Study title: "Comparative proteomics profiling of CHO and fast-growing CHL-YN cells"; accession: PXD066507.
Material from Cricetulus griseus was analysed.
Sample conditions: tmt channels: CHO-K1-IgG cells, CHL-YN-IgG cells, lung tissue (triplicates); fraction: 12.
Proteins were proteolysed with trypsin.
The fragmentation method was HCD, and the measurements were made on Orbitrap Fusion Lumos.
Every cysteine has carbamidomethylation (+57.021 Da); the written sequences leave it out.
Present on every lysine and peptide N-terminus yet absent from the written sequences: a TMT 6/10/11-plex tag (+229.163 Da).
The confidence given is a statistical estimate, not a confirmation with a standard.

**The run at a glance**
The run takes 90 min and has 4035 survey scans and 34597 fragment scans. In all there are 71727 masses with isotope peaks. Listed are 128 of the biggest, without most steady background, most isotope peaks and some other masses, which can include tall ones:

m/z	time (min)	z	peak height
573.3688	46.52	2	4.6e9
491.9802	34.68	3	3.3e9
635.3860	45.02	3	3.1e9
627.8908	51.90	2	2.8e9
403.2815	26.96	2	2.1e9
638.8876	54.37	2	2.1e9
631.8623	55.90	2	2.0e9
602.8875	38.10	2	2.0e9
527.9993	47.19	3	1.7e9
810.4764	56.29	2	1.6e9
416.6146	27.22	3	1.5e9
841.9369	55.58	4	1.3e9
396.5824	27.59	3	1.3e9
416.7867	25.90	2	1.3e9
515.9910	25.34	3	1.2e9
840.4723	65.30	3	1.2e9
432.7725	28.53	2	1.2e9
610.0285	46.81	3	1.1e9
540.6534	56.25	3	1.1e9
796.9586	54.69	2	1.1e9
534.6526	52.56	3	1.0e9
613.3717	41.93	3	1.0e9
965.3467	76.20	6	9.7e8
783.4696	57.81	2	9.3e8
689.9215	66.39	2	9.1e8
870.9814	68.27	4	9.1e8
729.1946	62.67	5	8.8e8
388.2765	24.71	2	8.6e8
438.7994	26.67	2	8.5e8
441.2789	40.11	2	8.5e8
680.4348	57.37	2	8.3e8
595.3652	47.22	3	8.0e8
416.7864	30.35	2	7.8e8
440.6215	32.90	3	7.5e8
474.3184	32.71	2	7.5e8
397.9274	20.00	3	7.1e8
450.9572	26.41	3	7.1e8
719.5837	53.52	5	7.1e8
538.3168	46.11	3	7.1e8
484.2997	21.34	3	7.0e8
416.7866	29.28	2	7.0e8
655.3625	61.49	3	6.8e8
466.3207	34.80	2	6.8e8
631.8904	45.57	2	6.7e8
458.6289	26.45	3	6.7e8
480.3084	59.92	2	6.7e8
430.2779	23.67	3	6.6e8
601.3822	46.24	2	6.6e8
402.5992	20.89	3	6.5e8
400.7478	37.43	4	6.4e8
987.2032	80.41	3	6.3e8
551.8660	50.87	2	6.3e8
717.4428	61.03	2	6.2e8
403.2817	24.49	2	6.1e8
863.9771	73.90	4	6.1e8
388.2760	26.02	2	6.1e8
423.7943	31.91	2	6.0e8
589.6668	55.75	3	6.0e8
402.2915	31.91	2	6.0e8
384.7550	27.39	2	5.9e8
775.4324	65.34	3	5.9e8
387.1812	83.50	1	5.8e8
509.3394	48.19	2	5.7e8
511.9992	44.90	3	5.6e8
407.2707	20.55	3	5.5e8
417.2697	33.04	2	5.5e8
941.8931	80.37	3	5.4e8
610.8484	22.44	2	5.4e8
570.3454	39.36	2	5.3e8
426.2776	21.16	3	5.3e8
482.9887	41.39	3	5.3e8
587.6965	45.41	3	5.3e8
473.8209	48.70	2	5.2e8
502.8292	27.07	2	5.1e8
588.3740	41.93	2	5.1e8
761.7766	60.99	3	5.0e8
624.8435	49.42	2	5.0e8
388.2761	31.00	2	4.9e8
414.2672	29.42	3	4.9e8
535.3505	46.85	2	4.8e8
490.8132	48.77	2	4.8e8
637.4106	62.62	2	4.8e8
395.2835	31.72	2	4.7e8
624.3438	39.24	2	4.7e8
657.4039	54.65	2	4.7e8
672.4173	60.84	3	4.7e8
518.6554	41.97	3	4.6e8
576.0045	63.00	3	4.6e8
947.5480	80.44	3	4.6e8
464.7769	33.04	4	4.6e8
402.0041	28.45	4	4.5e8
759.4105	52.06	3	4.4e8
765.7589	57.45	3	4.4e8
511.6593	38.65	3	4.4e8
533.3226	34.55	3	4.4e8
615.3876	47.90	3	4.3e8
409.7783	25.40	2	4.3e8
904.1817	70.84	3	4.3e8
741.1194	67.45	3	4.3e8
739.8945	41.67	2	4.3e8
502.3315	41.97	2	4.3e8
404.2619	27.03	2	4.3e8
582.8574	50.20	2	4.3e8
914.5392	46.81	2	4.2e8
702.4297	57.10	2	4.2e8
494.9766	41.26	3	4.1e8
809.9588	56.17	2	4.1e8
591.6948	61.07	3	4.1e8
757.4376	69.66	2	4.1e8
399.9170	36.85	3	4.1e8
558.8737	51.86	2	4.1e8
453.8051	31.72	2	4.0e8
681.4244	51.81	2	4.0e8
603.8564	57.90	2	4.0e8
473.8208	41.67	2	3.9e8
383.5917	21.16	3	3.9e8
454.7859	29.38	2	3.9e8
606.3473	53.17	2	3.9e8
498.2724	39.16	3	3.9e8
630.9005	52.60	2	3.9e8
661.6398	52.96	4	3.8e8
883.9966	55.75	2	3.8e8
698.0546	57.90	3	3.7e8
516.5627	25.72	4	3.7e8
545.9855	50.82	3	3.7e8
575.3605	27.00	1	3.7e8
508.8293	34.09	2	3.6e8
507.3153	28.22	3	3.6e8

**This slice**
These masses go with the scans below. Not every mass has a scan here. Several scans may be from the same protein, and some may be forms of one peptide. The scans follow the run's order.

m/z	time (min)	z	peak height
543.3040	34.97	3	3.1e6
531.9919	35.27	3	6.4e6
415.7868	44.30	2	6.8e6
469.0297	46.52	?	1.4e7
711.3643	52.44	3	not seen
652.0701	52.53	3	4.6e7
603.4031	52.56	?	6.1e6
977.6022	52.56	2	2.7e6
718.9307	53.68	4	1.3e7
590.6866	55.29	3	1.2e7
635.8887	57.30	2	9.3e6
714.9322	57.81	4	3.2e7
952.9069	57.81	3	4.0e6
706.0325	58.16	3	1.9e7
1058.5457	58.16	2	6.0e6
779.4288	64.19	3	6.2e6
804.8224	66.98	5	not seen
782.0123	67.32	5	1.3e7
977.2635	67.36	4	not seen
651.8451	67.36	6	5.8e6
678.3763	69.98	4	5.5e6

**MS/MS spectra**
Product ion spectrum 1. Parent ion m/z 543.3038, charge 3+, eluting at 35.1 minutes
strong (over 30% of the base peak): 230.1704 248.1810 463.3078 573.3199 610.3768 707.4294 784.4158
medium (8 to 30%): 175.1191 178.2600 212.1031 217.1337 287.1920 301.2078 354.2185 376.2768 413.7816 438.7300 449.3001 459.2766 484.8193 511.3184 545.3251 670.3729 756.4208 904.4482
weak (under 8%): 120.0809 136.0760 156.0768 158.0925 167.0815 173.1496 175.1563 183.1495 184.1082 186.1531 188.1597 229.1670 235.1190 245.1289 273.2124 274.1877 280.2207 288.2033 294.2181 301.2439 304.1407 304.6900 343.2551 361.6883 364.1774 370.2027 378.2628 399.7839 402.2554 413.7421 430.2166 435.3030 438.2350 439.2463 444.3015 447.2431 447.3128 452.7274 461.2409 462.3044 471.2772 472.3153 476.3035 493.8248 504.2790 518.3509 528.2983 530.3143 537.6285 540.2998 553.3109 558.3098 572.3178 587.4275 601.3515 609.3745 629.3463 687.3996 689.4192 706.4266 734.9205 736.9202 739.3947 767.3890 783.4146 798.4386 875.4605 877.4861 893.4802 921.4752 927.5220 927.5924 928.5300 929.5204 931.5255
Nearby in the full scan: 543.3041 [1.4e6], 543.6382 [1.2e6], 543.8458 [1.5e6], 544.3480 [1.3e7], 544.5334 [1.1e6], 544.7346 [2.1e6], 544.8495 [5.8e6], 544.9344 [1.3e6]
Interpreted peaks:
376.2768,y1 +K
463.3078,y2 +S
610.3768,y3 +F
707.4294,y4 +P
354.2185,y4(2+)
528.2983,y7(2+) +PNH
301.2078,b1 +A
402.2554,b2 +T
459.2766,b3 +G
573.3199,b4 +N
670.3729,b5 +P
784.4158,b6 +N
921.4752,b7 +H
461.2409,b7(2+)
689.4192,y4-18
413.7421,y5-18(2+)
767.3890,b6-17
904.4482,b7-17
452.7274,b7-17(2+)
273.2124,a1
545.3251,a4
756.4208,a6
893.4802,a7
537.6285,precursor-17(3+)
184.1082,internal NP-28
212.1031,internal NP
217.1337,internal PF-28
235.1190,internal HP
245.1289,internal PF
120.0809,Imm-F
230.1704,intact tag
Peptide: ATGNPNHPFSK (prob. 99%)

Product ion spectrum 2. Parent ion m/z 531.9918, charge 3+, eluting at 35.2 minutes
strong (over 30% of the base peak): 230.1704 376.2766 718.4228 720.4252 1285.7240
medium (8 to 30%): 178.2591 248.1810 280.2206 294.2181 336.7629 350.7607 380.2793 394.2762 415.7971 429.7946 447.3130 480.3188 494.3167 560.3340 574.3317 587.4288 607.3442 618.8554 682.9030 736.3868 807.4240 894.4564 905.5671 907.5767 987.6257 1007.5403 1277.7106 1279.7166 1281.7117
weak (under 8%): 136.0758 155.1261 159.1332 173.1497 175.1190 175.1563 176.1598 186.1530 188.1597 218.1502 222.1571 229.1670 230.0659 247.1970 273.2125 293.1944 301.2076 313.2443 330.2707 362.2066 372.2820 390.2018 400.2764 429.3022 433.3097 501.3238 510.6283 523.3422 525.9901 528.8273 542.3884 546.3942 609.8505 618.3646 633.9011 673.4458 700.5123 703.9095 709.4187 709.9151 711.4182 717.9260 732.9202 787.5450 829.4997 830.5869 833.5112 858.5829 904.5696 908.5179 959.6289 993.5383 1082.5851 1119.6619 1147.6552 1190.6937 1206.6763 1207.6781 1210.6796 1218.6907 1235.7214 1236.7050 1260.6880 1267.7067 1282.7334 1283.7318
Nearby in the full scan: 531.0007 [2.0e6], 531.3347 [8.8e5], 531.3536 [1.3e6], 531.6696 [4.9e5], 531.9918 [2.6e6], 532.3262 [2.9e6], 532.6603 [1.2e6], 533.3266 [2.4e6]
Interpreted peaks:
376.2766,y1 +K
447.3130,y2 +A
607.3442,y3 +C
736.3868,y4 +E
807.4240,y5 +A
894.4564,y6 +S
1007.5403,y7 +L
587.4288,b1 +K
294.2181,b1(2+)
700.5123,b2 +L
350.7607,b2(2+)
787.5450,b3 +S
394.2762,b3(2+)
858.5829,b4 +A
429.7946,b4(2+)
987.6257,b5 +E
494.3167,b5(2+)
1147.6552,b6 +C
574.3317,b6(2+)
1218.6907,b7 +A
609.8505,b7(2+)
429.3022,y2-18
830.5869,a4
959.6289,a5
1119.6619,a6
1190.6937,a7
525.9901,precursor-18(3+)
230.1704,intact tag
Peptide: KLSAECAK (prob. 99%)

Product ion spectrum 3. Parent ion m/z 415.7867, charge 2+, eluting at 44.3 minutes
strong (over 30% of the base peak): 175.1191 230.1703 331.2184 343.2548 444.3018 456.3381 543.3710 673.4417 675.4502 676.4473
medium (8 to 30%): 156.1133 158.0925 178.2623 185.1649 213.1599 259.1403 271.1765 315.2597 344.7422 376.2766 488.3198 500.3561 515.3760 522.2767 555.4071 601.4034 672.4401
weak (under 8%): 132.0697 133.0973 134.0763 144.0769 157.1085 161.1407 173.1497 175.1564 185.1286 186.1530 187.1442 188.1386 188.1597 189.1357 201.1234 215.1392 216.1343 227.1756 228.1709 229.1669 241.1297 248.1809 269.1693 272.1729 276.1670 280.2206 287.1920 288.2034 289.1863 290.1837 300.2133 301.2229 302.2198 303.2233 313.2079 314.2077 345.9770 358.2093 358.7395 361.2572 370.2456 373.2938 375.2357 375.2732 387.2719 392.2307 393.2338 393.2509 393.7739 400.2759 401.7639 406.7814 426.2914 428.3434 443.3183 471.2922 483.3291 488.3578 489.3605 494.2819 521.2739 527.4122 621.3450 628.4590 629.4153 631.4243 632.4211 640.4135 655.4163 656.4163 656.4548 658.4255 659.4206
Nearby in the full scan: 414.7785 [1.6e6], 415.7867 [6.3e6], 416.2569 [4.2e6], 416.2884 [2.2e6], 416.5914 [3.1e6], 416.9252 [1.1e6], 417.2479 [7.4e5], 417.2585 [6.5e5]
Interpreted peaks: nothing assigned
Peptide: unidentified

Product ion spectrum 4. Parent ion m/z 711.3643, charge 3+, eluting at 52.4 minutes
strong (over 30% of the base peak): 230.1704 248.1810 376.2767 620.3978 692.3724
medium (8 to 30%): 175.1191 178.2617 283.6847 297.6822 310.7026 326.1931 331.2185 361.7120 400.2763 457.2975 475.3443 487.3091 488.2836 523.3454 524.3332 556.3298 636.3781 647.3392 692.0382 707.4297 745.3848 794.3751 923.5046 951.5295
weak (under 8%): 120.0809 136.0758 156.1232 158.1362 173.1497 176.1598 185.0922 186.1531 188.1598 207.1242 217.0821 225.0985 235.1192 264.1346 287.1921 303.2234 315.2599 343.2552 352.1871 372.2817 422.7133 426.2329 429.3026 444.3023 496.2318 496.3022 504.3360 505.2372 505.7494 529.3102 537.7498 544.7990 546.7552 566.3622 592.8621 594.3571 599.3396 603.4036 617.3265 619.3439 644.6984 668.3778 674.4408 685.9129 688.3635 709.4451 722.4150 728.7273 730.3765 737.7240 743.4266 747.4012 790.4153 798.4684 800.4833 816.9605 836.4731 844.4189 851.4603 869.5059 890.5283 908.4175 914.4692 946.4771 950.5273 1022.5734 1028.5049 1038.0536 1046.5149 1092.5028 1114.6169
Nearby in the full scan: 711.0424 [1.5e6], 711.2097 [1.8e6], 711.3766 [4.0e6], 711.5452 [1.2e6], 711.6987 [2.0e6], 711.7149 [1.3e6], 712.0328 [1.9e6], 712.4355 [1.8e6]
Interpreted peaks:
376.2767,y1 +K
523.3454,y2 +F
620.3978,y3 +P
310.7026,y3(2+)
707.4297,y4 +S
836.4731,y5 +E
923.5046,y6 +S
1022.5734,y7 +V
287.1921,b1 +G
400.2763,b2 +I
487.3091,b3 +S
647.3392,b4 +C
794.3751,b5 +M(ox)
908.4175,b6 +N
730.3765,b5-64
844.4189,b6-64
1046.5149,b8-64
1092.5028,b8-18
372.2817,a2
619.3439,a4
120.0809,Imm-F
230.1704,intact tag
Peptide: GISCM(ox)NTTVSESPFK (prob. 99%)

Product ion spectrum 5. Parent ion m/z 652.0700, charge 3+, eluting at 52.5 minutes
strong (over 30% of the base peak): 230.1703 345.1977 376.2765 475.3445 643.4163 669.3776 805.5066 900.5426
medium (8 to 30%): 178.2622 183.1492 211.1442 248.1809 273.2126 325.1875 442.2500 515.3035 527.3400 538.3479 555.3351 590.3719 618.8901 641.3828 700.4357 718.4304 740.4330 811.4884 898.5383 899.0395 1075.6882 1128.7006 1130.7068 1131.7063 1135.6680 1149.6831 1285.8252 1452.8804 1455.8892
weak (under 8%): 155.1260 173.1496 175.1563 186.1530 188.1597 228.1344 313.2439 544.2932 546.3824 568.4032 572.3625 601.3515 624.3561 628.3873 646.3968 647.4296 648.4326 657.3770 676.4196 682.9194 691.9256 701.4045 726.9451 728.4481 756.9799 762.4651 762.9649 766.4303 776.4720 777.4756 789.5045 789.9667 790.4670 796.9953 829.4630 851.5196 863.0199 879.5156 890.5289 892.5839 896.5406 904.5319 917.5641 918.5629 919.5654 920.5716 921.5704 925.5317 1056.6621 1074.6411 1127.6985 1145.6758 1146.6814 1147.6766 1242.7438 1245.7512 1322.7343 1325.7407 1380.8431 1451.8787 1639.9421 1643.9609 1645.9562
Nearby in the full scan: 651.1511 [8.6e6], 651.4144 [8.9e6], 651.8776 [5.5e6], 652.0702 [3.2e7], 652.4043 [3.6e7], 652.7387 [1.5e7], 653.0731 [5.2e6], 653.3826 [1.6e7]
Interpreted peaks:
376.2765,y1 +K
475.3445,y2 +V
590.3719,y3 +D
718.4304,y4 +Q
1075.6882,y5 +K
538.3479,y5(2+)
1285.8252,y7 +PI
643.4163,y7(2+)
700.4357,y8(2+) +N
756.9799,y9(2+) +L
805.5066,y10(2+) +P
345.1977,b1 +D
442.2500,b2 +P
555.3351,b3 +L
669.3776,b4 +N
766.4303,b5 +P
879.5156,b6 +I
618.8901,b7(2+) +K
682.9194,b8(2+) +Q
740.4330,b9(2+) +D
789.9667,b10(2+) +V
572.3625,y3-18
701.4045,y4-17
691.9256,y8-17(2+)
796.9953,y10-17(2+)
527.3400,a3
641.3828,a4
851.5196,a6
646.3968,precursor-17(3+)
183.1492,internal PL-28
211.1442,internal PL
228.1344,internal LN
325.1875,internal PLN
568.4032,internal PIK
601.3515,internal KQD
811.4884,internal PIKQD
892.5839,internal PLNPIK
230.1703,intact tag
790.4670,b10(2+) iso1
Peptide: DPLNPIKQDVK (prob. 99%)
Likely co-fragmented peptide: GLDISNVK [z=2] - b3 515.3035, b4 628.3873, y4 676.4196, y5 789.5045, b6 829.4630, y6 904.5319

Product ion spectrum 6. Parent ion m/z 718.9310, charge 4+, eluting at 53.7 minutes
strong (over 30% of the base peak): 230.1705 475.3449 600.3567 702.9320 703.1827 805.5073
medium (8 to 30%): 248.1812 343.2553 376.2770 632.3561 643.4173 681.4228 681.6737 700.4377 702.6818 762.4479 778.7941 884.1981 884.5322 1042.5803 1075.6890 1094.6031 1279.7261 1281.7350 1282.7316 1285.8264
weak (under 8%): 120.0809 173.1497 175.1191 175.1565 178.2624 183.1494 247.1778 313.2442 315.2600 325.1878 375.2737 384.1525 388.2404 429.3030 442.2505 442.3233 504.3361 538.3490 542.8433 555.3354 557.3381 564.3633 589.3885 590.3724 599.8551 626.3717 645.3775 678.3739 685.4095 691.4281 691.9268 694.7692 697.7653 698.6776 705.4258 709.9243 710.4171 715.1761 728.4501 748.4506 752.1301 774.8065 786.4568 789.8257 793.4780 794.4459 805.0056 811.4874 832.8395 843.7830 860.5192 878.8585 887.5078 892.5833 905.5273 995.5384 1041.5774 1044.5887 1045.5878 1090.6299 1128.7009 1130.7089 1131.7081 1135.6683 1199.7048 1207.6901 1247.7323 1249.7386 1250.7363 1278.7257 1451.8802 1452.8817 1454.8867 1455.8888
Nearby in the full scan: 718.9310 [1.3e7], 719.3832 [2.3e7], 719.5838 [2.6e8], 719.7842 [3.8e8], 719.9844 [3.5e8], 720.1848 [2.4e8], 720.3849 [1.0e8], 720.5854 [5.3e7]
Relative to scan 5, the neutral mass is about 918.51 Da heavier. The peaks in common include that scan's y2, y3, y5, y5(2+), y7, y7(2+), y8(2+) and y10(2+).
Interpreted peaks:
376.2770,y1 +K
475.3449,y2 +V
590.3724,y3 +D
1075.6890,y5 +KQ
538.3490,y5(2+)
1285.8264,y7 +PI
643.4173,y7(2+)
700.4377,y8(2+) +N
805.5073,y10(2+) +PL
694.7692,y12(3+) +KD
728.4501,y13(3+) +T
752.1301,y14(3+) +A
789.8257,y15(3+) +I
832.8395,y16(3+) +E
632.3561,b7(2+)
794.4459,b10(2+) +PLN
691.4281,y8-18(2+)
691.9268,y8-17(2+)
442.2505,b2-64
555.3354,b3-64
626.3717,b4-64
1199.7048,b7-64
702.9320,precursor-64(4+)
325.1878,internal PLN
645.3775,internal ATKD
811.4874,internal PIKQD
892.5833,internal PLNPIK
230.1705,intact tag
703.1827,precursor-64(4+) iso1
Peptide: M(ox)EIATKDPLNPIKQDVK (prob. 99%)

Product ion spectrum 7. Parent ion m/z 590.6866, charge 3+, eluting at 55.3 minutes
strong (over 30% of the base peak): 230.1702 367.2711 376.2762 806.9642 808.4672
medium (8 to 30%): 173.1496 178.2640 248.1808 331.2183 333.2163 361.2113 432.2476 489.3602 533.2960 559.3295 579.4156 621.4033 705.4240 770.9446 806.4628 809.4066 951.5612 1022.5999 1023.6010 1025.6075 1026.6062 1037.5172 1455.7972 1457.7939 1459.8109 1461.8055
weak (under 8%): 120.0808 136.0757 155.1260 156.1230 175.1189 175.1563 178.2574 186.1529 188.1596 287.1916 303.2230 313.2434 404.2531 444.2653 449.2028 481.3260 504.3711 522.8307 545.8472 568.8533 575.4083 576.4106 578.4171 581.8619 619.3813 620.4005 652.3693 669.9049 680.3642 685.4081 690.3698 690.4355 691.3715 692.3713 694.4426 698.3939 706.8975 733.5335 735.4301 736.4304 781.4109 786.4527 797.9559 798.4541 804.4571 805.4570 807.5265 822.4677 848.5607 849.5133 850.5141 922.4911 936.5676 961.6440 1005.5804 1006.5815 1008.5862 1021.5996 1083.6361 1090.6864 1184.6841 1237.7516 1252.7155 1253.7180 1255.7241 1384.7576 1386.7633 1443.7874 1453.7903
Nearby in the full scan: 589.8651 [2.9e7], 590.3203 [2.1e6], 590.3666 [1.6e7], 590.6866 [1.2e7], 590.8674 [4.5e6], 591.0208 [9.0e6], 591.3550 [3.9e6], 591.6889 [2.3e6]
Interpreted peaks:
376.2762,y1 +K
733.5335,y2 +K
367.2711,y2(2+)
848.5607,y3 +D
961.6440,y4 +I
481.3260,y4(2+)
1090.6864,y5 +E
545.8472,y5(2+)
1237.7516,y6 +F
619.3813,y6(2+)
669.9049,y7(2+) +T
705.4240,y8(2+) +A
361.2113,b1 +M
432.2476,b2 +A
533.2960,b3 +T
680.3642,b4 +F
809.4066,b5 +E
922.4911,b6 +I
1037.5172,b7 +D
333.2163,a1
404.2531,a2
652.3693,a4
781.4109,a5
449.2028,internal ATFE
120.0808,Imm-F
230.1702,intact tag
Peptide: MATFEIDKK (prob. 99%)

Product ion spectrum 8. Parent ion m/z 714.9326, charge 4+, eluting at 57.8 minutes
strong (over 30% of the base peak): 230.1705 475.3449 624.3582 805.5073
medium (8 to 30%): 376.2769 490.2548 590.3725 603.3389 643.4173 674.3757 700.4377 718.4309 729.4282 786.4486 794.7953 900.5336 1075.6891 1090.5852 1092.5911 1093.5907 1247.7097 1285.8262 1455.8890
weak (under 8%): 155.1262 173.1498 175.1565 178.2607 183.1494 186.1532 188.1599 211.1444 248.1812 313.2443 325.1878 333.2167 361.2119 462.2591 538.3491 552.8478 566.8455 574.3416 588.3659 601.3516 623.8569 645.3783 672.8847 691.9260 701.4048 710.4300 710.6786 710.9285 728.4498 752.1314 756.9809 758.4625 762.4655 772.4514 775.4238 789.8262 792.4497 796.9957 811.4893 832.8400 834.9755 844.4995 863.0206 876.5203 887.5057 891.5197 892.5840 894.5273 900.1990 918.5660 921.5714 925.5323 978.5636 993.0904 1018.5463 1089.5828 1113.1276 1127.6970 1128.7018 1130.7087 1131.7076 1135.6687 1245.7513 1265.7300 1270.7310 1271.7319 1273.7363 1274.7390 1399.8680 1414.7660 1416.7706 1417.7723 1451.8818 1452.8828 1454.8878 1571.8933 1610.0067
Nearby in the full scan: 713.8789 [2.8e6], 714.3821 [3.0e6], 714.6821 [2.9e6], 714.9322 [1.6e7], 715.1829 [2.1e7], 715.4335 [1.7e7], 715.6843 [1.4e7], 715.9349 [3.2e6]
Relative to scan 6, the neutral mass is about 15.99 Da lighter. Shared peaks include that scan's y7, y7(2+), y8(2+), y10(2+), y13(3+), y14(3+), y15(3+) and y16(3+). Moved by the same mass, divided by the ion's charge: scan 6's b7(2+) to 624.3582, b10(2+) to 786.4486.
Interpreted peaks:
376.2769,y1 +K
475.3449,y2 +V
590.3725,y3 +D
718.4309,y4 +Q
1075.6891,y5 +K
538.3491,y5(2+)
1285.8262,y7 +PI
643.4173,y7(2+)
1399.8680,y8 +N
700.4377,y8(2+)
756.9809,y9(2+) +L
1610.0067,y10 +P
805.5073,y10(2+)
863.0206,y11(2+) +D
728.4498,y13(3+) +TK
1127.6970,y14(2+) +A
752.1314,y14(3+)
789.8262,y15(3+) +I
832.8400,y16(3+) +E
361.2119,b1 +M
490.2548,b2 +E
603.3389,b3 +I
674.3757,b4 +A
775.4238,b5 +T
566.8455,b6(2+) +K
1247.7097,b7 +D
624.3582,b7(2+)
672.8847,b8(2+) +P
729.4282,b9(2+) +L
1571.8933,b10 +N
786.4486,b10(2+)
834.9755,b11(2+) +P
891.5197,b12(2+) +I
794.7953,b15(3+) +KQD
701.4048,y4-17
691.9260,y8-17(2+)
796.9957,y10-17(2+)
333.2167,a1
462.2591,a2
710.4300,precursor-18(4+)
710.6786,precursor-17(4+)
183.1494,internal PL-28
211.1444,internal PL
325.1878,internal PLN
574.3416,internal TKD
601.3516,internal KQD
645.3783,internal ATKD
811.4893,internal PIKQD
892.5840,internal PLNPIK
230.1705,intact tag
710.9285,precursor-17(4+) iso1
Peptide: MEIATKDPLNPIKQDVK (prob. 99%)

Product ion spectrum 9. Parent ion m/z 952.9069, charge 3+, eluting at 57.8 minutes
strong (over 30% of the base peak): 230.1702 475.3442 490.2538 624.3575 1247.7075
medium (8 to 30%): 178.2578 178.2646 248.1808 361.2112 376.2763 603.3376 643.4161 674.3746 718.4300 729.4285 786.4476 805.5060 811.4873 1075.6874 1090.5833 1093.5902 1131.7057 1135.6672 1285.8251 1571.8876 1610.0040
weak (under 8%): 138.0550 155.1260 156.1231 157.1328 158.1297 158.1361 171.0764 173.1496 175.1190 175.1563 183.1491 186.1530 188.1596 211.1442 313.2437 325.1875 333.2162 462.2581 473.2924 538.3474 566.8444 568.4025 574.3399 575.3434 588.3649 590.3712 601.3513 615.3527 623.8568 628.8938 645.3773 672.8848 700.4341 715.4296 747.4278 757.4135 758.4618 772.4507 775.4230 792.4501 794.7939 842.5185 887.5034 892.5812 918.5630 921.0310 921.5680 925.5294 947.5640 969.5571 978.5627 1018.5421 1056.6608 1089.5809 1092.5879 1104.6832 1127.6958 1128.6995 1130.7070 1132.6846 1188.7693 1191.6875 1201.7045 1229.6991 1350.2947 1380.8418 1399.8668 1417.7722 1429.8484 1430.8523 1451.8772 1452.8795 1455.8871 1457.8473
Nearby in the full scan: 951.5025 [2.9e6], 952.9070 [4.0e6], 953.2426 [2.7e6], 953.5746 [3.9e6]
The same neutral mass as scan 8, in a different charge state and at about the same time. The peaks in common include scan 8's y5(2+), y7, y7(2+), y8, y8(2+), y10, y10(2+) and y14(2+).
Interpreted peaks:
376.2763,y1 +K
475.3442,y2 +V
590.3712,y3 +D
718.4300,y4 +Q
1075.6874,y5 +K
538.3474,y5(2+)
1188.7693,y6 +I
1285.8251,y7 +P
643.4161,y7(2+)
1399.8668,y8 +N
700.4341,y8(2+)
1610.0040,y10 +PL
805.5060,y10(2+)
1127.6958,y14(2+)
361.2112,b1 +M
490.2538,b2 +E
603.3376,b3 +I
674.3746,b4 +A
775.4230,b5 +T
1132.6846,b6 +K
566.8444,b6(2+)
1247.7075,b7 +D
624.3575,b7(2+)
672.8848,b8(2+) +P
1457.8473,b9 +L
729.4285,b9(2+)
1571.8876,b10 +N
786.4476,b10(2+)
1191.6875,b15(2+)
757.4135,b5-18
1229.6991,b7-18
615.3527,b7-18(2+)
333.2162,a1
462.2581,a2
575.3434,a3
747.4278,a5
1104.6832,a6
1429.8484,a9
183.1491,internal PL-28
211.1442,internal PL
325.1875,internal PLN
473.2924,internal KD
568.4025,internal PIK
574.3399,internal TKD
601.3513,internal KQD
645.3773,internal ATKD
811.4873,internal PIKQD
892.5812,internal PLNPIK
230.1702,intact tag
1430.8523,a9 iso1
Peptide: MEIATKDPLNPIKQDVK (prob. 99%)

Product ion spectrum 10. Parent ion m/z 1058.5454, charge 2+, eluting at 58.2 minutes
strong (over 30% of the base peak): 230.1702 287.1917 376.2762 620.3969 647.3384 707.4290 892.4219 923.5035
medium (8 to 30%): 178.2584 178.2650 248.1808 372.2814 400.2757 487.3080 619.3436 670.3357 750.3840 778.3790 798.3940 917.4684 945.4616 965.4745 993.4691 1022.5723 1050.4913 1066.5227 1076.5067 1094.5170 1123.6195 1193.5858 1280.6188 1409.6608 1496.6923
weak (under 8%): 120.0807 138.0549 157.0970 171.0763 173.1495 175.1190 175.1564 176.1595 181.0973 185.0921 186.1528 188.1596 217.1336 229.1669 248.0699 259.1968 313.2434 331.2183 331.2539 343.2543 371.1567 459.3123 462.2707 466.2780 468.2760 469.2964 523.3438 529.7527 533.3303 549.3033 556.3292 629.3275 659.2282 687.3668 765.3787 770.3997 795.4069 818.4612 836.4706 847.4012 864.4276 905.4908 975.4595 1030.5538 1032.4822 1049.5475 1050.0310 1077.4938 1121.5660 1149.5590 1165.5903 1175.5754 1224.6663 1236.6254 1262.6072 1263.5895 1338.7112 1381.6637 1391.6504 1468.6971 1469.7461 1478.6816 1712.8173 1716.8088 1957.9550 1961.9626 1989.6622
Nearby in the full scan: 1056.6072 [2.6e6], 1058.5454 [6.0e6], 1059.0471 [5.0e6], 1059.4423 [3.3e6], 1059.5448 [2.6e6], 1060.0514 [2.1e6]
Relative to scan 4, the neutral mass is about 15.99 Da lighter. The peaks in common include scan 4's b4, y1, y2, y3, y4, y5, y6 and y7. Moved by the same mass: that scan's b5 to 778.3790, b6 to 892.4219.
Interpreted peaks:
376.2762,y1 +K
523.3438,y2 +F
620.3969,y3 +P
707.4290,y4 +S
836.4706,y5 +E
923.5035,y6 +S
1022.5723,y7 +V
1123.6195,y8 +T
1224.6663,y9 +T
1338.7112,y10 +N
1469.7461,y11 +M
1716.8088,y13 +SC
287.1917,b1 +G
400.2757,b2 +I
487.3080,b3 +S
647.3384,b4 +C
778.3790,b5 +M
892.4219,b6 +N
993.4691,b7 +T
1094.5170,b8 +T
1193.5858,b9 +V
1280.6188,b10 +S
1409.6608,b11 +E
1496.6923,b12 +S
818.4612,y5-18
905.4908,y6-18
469.2964,b3-18
629.3275,b4-18
975.4595,b7-18
1076.5067,b8-18
1077.4938,b8-17
1175.5754,b9-18
1262.6072,b10-18
1263.5895,b10-17
1391.6504,b11-18
1478.6816,b12-18
259.1968,a1
372.2814,a2
459.3123,a3
619.3436,a4
750.3840,a5
864.4276,a6
965.4745,a7
1066.5227,a8
1165.5903,a9
1381.6637,a11
1468.6971,a12
1049.5475,precursor-18(2+)
1050.0310,precursor-17(2+)
157.0970,internal SP-28
185.0921,internal SP
248.0699,internal SC
120.0807,Imm-F
230.1702,intact tag
Peptide: GISCMNTTVSESPFK (prob. 99%)

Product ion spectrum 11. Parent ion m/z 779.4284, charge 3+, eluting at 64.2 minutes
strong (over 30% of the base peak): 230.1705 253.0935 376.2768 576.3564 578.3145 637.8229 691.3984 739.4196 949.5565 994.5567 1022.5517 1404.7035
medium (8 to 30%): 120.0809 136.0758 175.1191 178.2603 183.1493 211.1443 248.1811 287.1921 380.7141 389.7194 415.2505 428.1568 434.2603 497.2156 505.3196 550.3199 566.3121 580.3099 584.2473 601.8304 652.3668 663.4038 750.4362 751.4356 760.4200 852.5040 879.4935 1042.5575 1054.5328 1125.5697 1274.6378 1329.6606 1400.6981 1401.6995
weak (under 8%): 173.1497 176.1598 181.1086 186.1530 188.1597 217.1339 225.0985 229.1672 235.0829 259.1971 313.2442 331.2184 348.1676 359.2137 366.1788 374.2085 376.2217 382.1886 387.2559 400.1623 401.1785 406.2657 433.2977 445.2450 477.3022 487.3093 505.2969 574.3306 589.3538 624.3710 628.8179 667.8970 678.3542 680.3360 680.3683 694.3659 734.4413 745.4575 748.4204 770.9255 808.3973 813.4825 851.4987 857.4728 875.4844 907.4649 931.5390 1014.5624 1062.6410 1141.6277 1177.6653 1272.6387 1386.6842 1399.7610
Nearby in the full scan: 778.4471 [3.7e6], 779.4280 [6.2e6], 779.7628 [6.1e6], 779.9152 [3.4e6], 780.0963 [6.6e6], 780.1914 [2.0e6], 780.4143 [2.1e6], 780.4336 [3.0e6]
Interpreted peaks:
376.2768,y1 +K
505.3196,y2 +E
576.3564,y3 +A
739.4196,y4 +Y
852.5040,y5 +I
949.5565,y6 +P
1062.6410,y7 +I
1177.6653,y8 +D
287.1921,b1 +G
415.2505,b2 +Q
578.3145,b3 +Y
691.3984,b4 +I
875.4844,b6 +SP
1022.5517,b7 +F
580.3099,b8(2+) +H
1274.6378,b9 +D
637.8229,b9(2+)
694.3659,b10(2+) +I
487.3093,y2-18
931.5390,y6-18
770.9255,y11-18(2+)
760.4200,b5-18
857.4728,b6-18
628.8179,b9-18(2+)
259.1971,a1
387.2559,a2
550.3199,a3
663.4038,a4
994.5567,a7
183.1493,internal IP-28
211.1443,internal IP
225.0985,internal HD-28
253.0935,internal HD
366.1788,internal HDI
374.2085,internal PIY
382.1886,internal PFH
400.1623,internal FHD
445.2450,internal ISPF
497.2156,internal PFHD
120.0809,Imm-F
136.0758,Imm-Y
230.1705,intact tag
Peptide: GQYISPFHDIPIYAEK (prob. 99%)

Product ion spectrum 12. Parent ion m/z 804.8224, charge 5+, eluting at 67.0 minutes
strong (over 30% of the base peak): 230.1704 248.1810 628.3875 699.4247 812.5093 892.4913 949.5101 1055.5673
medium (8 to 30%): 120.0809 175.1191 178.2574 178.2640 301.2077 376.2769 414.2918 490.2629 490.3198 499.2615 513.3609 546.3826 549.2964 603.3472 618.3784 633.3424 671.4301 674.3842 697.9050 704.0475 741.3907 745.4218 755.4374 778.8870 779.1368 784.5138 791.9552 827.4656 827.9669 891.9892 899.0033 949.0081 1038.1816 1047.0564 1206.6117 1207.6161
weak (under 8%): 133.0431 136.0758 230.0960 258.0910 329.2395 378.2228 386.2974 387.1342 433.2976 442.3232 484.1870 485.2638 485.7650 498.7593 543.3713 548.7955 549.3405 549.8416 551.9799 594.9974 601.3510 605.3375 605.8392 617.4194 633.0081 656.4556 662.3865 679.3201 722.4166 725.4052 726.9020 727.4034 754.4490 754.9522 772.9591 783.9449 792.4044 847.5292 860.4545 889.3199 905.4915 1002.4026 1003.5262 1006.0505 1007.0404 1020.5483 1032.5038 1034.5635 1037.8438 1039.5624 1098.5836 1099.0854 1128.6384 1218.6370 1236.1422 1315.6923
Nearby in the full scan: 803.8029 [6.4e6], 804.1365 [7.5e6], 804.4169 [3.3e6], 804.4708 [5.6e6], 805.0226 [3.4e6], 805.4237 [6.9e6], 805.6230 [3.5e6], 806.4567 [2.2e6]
Interpreted peaks:
490.3198,y2 +KN
618.3784,y3 +Q
755.4374,y4 +H
378.2228,y4(2+)
892.4913,y5 +H
1039.5624,y6 +F
791.9552,y8(2+) +KW
899.0033,y10(2+) +VD
1007.0404,y12(2+) +TD
1055.5673,y13(2+) +P
704.0475,y13(3+)
1037.8438,y22(3+)
301.2077,b1 +A
414.2918,b2 +I
513.3609,b3 +V
628.3875,b4 +D
699.4247,b5 +A
812.5093,b6 +L
601.3510,y3-17
1047.0564,y13-17(2+)
386.2974,a2
671.4301,a5
784.5138,a6
230.0960,internal PC-28
258.0910,internal PC
387.1342,internal PCE
484.1870,internal PPCE
120.0809,Imm-F
133.0431,Imm-C(cam)
230.1704,intact tag
Peptide: AIVDALPPPCESACSLPTDVDKWFHHQKN (prob. 99%)

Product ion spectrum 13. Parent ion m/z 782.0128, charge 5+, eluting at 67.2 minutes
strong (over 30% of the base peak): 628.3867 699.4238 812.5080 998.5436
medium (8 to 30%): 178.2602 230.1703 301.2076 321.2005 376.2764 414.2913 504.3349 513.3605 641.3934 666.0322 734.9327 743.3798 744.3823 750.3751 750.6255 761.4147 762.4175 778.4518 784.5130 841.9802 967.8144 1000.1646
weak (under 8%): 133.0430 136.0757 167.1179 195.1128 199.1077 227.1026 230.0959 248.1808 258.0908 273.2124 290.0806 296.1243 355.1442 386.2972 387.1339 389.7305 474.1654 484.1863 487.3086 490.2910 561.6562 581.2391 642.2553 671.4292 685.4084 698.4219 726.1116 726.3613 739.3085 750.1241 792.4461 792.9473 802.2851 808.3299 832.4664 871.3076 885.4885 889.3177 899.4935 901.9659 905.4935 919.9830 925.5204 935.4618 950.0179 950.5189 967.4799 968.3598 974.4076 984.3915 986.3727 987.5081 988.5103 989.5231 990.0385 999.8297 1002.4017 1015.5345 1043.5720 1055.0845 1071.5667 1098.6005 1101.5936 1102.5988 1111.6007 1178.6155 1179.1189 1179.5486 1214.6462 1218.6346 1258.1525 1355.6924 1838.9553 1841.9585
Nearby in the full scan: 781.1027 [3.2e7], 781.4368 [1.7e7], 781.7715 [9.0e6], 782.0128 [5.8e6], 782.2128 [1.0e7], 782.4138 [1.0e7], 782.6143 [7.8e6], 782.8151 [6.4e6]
Relative to scan 12, this peptide measures about 114.05 Da lighter. Recurring here: that scan's b1, b2, b3, b4, b5 and b6. Shifted by that mass, divided by the ion's charge: that scan's y2 to 376.2764 (y1 here), y3 to 504.3349 (y2 here), y4 to 641.3934 (y3 here), y4(2+) to 321.2005 (y3(2+) here), y5 to 778.4518 (y4 here).
Interpreted peaks:
376.2764,y1 +K
504.3349,y2 +Q
641.3934,y3 +H
321.2005,y3(2+)
778.4518,y4 +H
389.7305,y4(2+)
925.5204,y5 +F
1111.6007,y6 +W
734.9327,y7(2+) +K
490.2910,y7(3+)
792.4461,y8(2+) +D
841.9802,y9(2+) +V
561.6562,y9(3+)
899.4935,y10(2+) +D
950.0179,y11(2+) +T
998.5436,y12(2+) +P
666.0322,y12(3+)
1055.0845,y13(2+) +L
1098.6005,y14(2+) +S
1178.6155,y15(2+) +C
967.4799,y20(3+)
999.8297,y21(3+) +P
301.2076,b1 +A
414.2913,b2 +I
513.3605,b3 +V
628.3867,b4 +D
699.4238,b5 +A
812.5080,b6 +L
487.3086,y2-17
990.0385,y12-17(2+)
273.2124,a1
386.2972,a2
671.4292,a5
784.5130,a6
167.1179,internal PP-28
195.1128,internal PP
199.1077,internal PT
230.0959,internal PC-28
258.0908,internal PC
290.0806,internal CE
355.1442,internal PPC
387.1339,internal PCE
474.1654,internal PCES
484.1863,internal PPCE
581.2391,internal PPPCE
642.2553,internal PPCESA
885.4885,internal PTDVDK
133.0430,Imm-C(cam)
230.1703,intact tag
792.9473,y8(2+) iso1
950.5189,y11(2+) iso1
967.8144,y20(3+) iso1
1000.1646,y21(3+) iso1
1179.1189,y15(2+) iso1
Peptide: AIVDALPPPCESACSLPTDVDKWFHHQK (prob. 99%)

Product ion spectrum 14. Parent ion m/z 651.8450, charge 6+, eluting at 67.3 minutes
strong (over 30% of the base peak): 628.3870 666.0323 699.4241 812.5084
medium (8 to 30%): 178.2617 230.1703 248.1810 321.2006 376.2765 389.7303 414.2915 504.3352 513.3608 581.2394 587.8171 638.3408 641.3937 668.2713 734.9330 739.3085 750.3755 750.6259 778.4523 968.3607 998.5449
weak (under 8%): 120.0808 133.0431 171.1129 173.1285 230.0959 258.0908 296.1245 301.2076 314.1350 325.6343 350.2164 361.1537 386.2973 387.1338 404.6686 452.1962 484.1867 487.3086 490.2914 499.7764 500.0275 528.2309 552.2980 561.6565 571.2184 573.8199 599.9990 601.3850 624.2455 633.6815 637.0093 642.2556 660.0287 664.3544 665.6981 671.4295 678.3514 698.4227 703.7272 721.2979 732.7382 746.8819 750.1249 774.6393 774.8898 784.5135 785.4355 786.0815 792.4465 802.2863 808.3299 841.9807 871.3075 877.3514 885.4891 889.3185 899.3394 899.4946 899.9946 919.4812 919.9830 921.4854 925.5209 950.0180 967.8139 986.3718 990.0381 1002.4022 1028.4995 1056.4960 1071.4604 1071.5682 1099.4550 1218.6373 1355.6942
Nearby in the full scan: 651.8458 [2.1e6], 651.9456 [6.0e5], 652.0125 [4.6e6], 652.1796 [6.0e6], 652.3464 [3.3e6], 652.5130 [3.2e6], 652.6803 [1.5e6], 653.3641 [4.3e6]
The same neutral mass as scan 13, at another charge and at about the same time. Recurring here: scan 13's y7(3+), y8(2+), y9(2+), y9(3+), y10(2+), y11(2+), y12(2+) and y12(3+).
Interpreted peaks:
376.2765,y1 +K
504.3352,y2 +Q
641.3937,y3 +H
321.2006,y3(2+)
778.4523,y4 +H
389.7303,y4(2+)
925.5209,y5 +F
734.9330,y7(2+) +KW
490.2914,y7(3+)
792.4465,y8(2+) +D
841.9807,y9(2+) +V
561.6565,y9(3+)
899.4946,y10(2+) +D
599.9990,y10(3+)
950.0180,y11(2+) +T
633.6815,y11(3+)
998.5449,y12(2+) +P
666.0323,y12(3+)
703.7272,y13(3+) +L
732.7382,y14(3+) +S
786.0815,y15(3+) +C
301.2076,b1 +A
414.2915,b2 +I
513.3608,b3 +V
628.3870,b4 +D
699.4241,b5 +A
812.5084,b6 +L
487.3086,y2-17
990.0381,y12-17(2+)
386.2973,a2
671.4295,a5
784.5135,a6
230.0959,internal PC-28
258.0908,internal PC
296.1245,internal PTD-18
314.1350,internal PTD
361.1537,internal CSL
387.1338,internal PCE
452.1962,internal PPPC
484.1867,internal PPCE
528.2309,internal PTDVD
571.2184,internal PPCES
581.2394,internal PPPCE
642.2556,internal PPCESA
668.2713,internal PPPCES
885.4891,internal PTDVDK
120.0808,Imm-F
133.0431,Imm-C(cam)
230.1703,intact tag
899.9946,y10(2+) iso1
Peptide: AIVDALPPPCESACSLPTDVDKWFHHQK (prob. 99%)

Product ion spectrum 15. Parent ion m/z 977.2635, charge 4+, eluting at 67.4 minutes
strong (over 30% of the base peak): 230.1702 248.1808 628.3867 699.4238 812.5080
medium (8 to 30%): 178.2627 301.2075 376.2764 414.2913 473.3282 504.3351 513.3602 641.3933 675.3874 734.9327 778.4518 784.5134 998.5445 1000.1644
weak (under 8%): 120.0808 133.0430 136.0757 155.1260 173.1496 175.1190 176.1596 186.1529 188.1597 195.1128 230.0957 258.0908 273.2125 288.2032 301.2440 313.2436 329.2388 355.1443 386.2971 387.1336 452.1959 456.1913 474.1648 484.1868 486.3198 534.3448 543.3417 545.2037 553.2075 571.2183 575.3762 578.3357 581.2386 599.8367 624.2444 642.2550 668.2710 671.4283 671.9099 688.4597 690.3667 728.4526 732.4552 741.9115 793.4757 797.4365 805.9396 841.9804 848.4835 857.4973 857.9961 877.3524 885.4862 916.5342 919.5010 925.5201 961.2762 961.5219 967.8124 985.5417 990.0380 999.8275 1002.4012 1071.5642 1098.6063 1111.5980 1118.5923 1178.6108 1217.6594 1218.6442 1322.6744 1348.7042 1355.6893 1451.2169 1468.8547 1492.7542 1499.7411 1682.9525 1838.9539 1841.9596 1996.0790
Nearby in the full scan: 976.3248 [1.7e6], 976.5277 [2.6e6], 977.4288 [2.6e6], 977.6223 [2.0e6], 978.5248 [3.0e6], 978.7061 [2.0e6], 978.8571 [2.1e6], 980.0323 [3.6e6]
The same neutral mass as scan 14, at another charge and at about the same time. The peaks in common include scan 14's y1, y2, y3, y4, y5, y7(2+), y9(2+) and y12(2+).
Interpreted peaks:
376.2764,y1 +K
504.3351,y2 +Q
641.3933,y3 +H
778.4518,y4 +H
925.5201,y5 +F
1111.5980,y6 +W
1468.8547,y7 +K
734.9327,y7(2+)
1682.9525,y9 +VD
841.9804,y9(2+)
1996.0790,y12 +PTD
998.5445,y12(2+)
1098.6063,y14(2+) +SL
1178.6108,y15(2+) +C
999.8275,y21(3+)
301.2075,b1 +A
414.2913,b2 +I
513.3602,b3 +V
628.3867,b4 +D
699.4238,b5 +A
812.5080,b6 +L
990.0380,y12-17(2+)
273.2125,a1
386.2971,a2
671.4283,a5
784.5134,a6
195.1128,internal PP
230.0957,internal PC-28
258.0908,internal PC
355.1443,internal PPC
387.1336,internal PCE
452.1959,internal PPPC
474.1648,internal PCES
484.1868,internal PPCE
545.2037,internal PCESA
571.2183,internal PPCES
581.2386,internal PPPCE
642.2550,internal PPCESA
668.2710,internal PPPCES
885.4862,internal PTDVDK
120.0808,Imm-F
133.0430,Imm-C(cam)
230.1702,intact tag
Peptide: AIVDALPPPCESACSLPTDVDKWFHHQK (prob. 99%)

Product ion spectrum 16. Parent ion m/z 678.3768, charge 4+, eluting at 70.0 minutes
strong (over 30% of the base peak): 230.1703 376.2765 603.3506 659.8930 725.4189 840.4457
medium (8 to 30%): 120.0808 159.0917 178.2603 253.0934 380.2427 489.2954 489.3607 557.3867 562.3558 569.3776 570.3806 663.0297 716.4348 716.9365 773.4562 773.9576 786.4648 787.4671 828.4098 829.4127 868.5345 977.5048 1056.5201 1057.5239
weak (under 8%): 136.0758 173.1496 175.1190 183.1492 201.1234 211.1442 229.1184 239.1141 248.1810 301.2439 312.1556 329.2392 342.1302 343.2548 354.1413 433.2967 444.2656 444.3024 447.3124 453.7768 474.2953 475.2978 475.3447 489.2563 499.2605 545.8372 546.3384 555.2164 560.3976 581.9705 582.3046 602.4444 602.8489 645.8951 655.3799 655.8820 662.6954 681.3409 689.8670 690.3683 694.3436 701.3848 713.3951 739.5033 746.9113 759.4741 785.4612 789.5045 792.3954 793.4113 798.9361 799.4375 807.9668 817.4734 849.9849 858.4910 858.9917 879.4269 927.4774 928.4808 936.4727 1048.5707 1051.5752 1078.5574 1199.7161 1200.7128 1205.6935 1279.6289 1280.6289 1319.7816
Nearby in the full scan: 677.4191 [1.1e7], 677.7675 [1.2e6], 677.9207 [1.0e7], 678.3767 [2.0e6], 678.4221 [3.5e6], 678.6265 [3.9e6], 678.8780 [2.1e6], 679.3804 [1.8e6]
Interpreted peaks:
376.2765,y1 +K
562.3558,y2 +W
725.4189,y3 +Y
840.4457,y4 +D
977.5048,y5 +H
489.2563,y5(2+)
1078.5574,y6 +T
1279.6289,y8 +NS
759.4741,b3 +GKD
380.2427,b3(2+)
453.7768,b4(2+) +F
489.2954,b5(2+) +A
545.8372,b6(2+) +I
1205.6935,b7 +D
603.3506,b7(2+)
659.8930,b8(2+) +I
716.4348,b9(2+) +I
773.4562,b10(2+) +N
662.6954,b14(3+)
807.9668,b11-18(2+)
858.4910,b12-18(2+)
201.1234,internal ID-28
229.1184,internal ID
239.1141,internal TH
253.0934,internal HD
354.1413,internal THD
120.0808,Imm-F
136.0758,Imm-Y
159.0917,Imm-W
230.1703,intact tag
546.3384,b6(2+) iso1
716.9365,b9(2+) iso1
773.9576,b10(2+) iso1
858.9917,b12-18(2+) iso1
1280.6289,y8 iso1
Peptide: GKDFAIDIINSTHDYWK (prob. 99%)

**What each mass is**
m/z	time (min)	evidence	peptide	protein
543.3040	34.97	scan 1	ATGNPNHPFSK	Ide
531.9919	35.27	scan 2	KLSAECAK	Ide
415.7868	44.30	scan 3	no label	-
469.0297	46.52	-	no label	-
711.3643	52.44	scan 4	GISCM(ox)NTTVSESPFK	a variant or close relative of Ppa1
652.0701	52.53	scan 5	DPLNPIKQDVK	Ppa1
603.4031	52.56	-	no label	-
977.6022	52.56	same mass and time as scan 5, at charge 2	DPLNPIKQDVK	Ppa1
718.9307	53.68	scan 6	M(ox)EIATKDPLNPIKQDVK	Ppa1
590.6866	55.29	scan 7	MATFEIDKK	Ide
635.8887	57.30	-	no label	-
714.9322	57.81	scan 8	MEIATKDPLNPIKQDVK	Ppa1
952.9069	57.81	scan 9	MEIATKDPLNPIKQDVK	Ppa1
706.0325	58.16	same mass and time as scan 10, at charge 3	GISCMNTTVSESPFK	a variant or close relative of Ppa1
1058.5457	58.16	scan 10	GISCMNTTVSESPFK	a variant or close relative of Ppa1
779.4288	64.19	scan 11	GQYISPFHDIPIYAEK	Ppa1
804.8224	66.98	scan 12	AIVDALPPPCESACSLPTDVDKWFHHQKN	Ppa1
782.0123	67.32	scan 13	AIVDALPPPCESACSLPTDVDKWFHHQK	Ppa1
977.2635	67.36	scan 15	AIVDALPPPCESACSLPTDVDKWFHHQK	Ppa1
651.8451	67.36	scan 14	AIVDALPPPCESACSLPTDVDKWFHHQK	Ppa1
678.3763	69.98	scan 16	GKDFAIDIINSTHDYWK	Ppa1

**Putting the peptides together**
- Scans 1, 2 and 7: 3 peptides of Insulin-degrading enzyme (Ide, A0A9J7JGJ6). These scans cover residues 208-218, 650-658 and 900-907 of its 1020 residues.
- Scans 4, 5, 6, 8, 9, 10, 11, 12, 13, 14, 15 and 16: 7 peptides of inorganic diphosphatase (Ppa1, A0A9J7EWB5) or of its close relatives.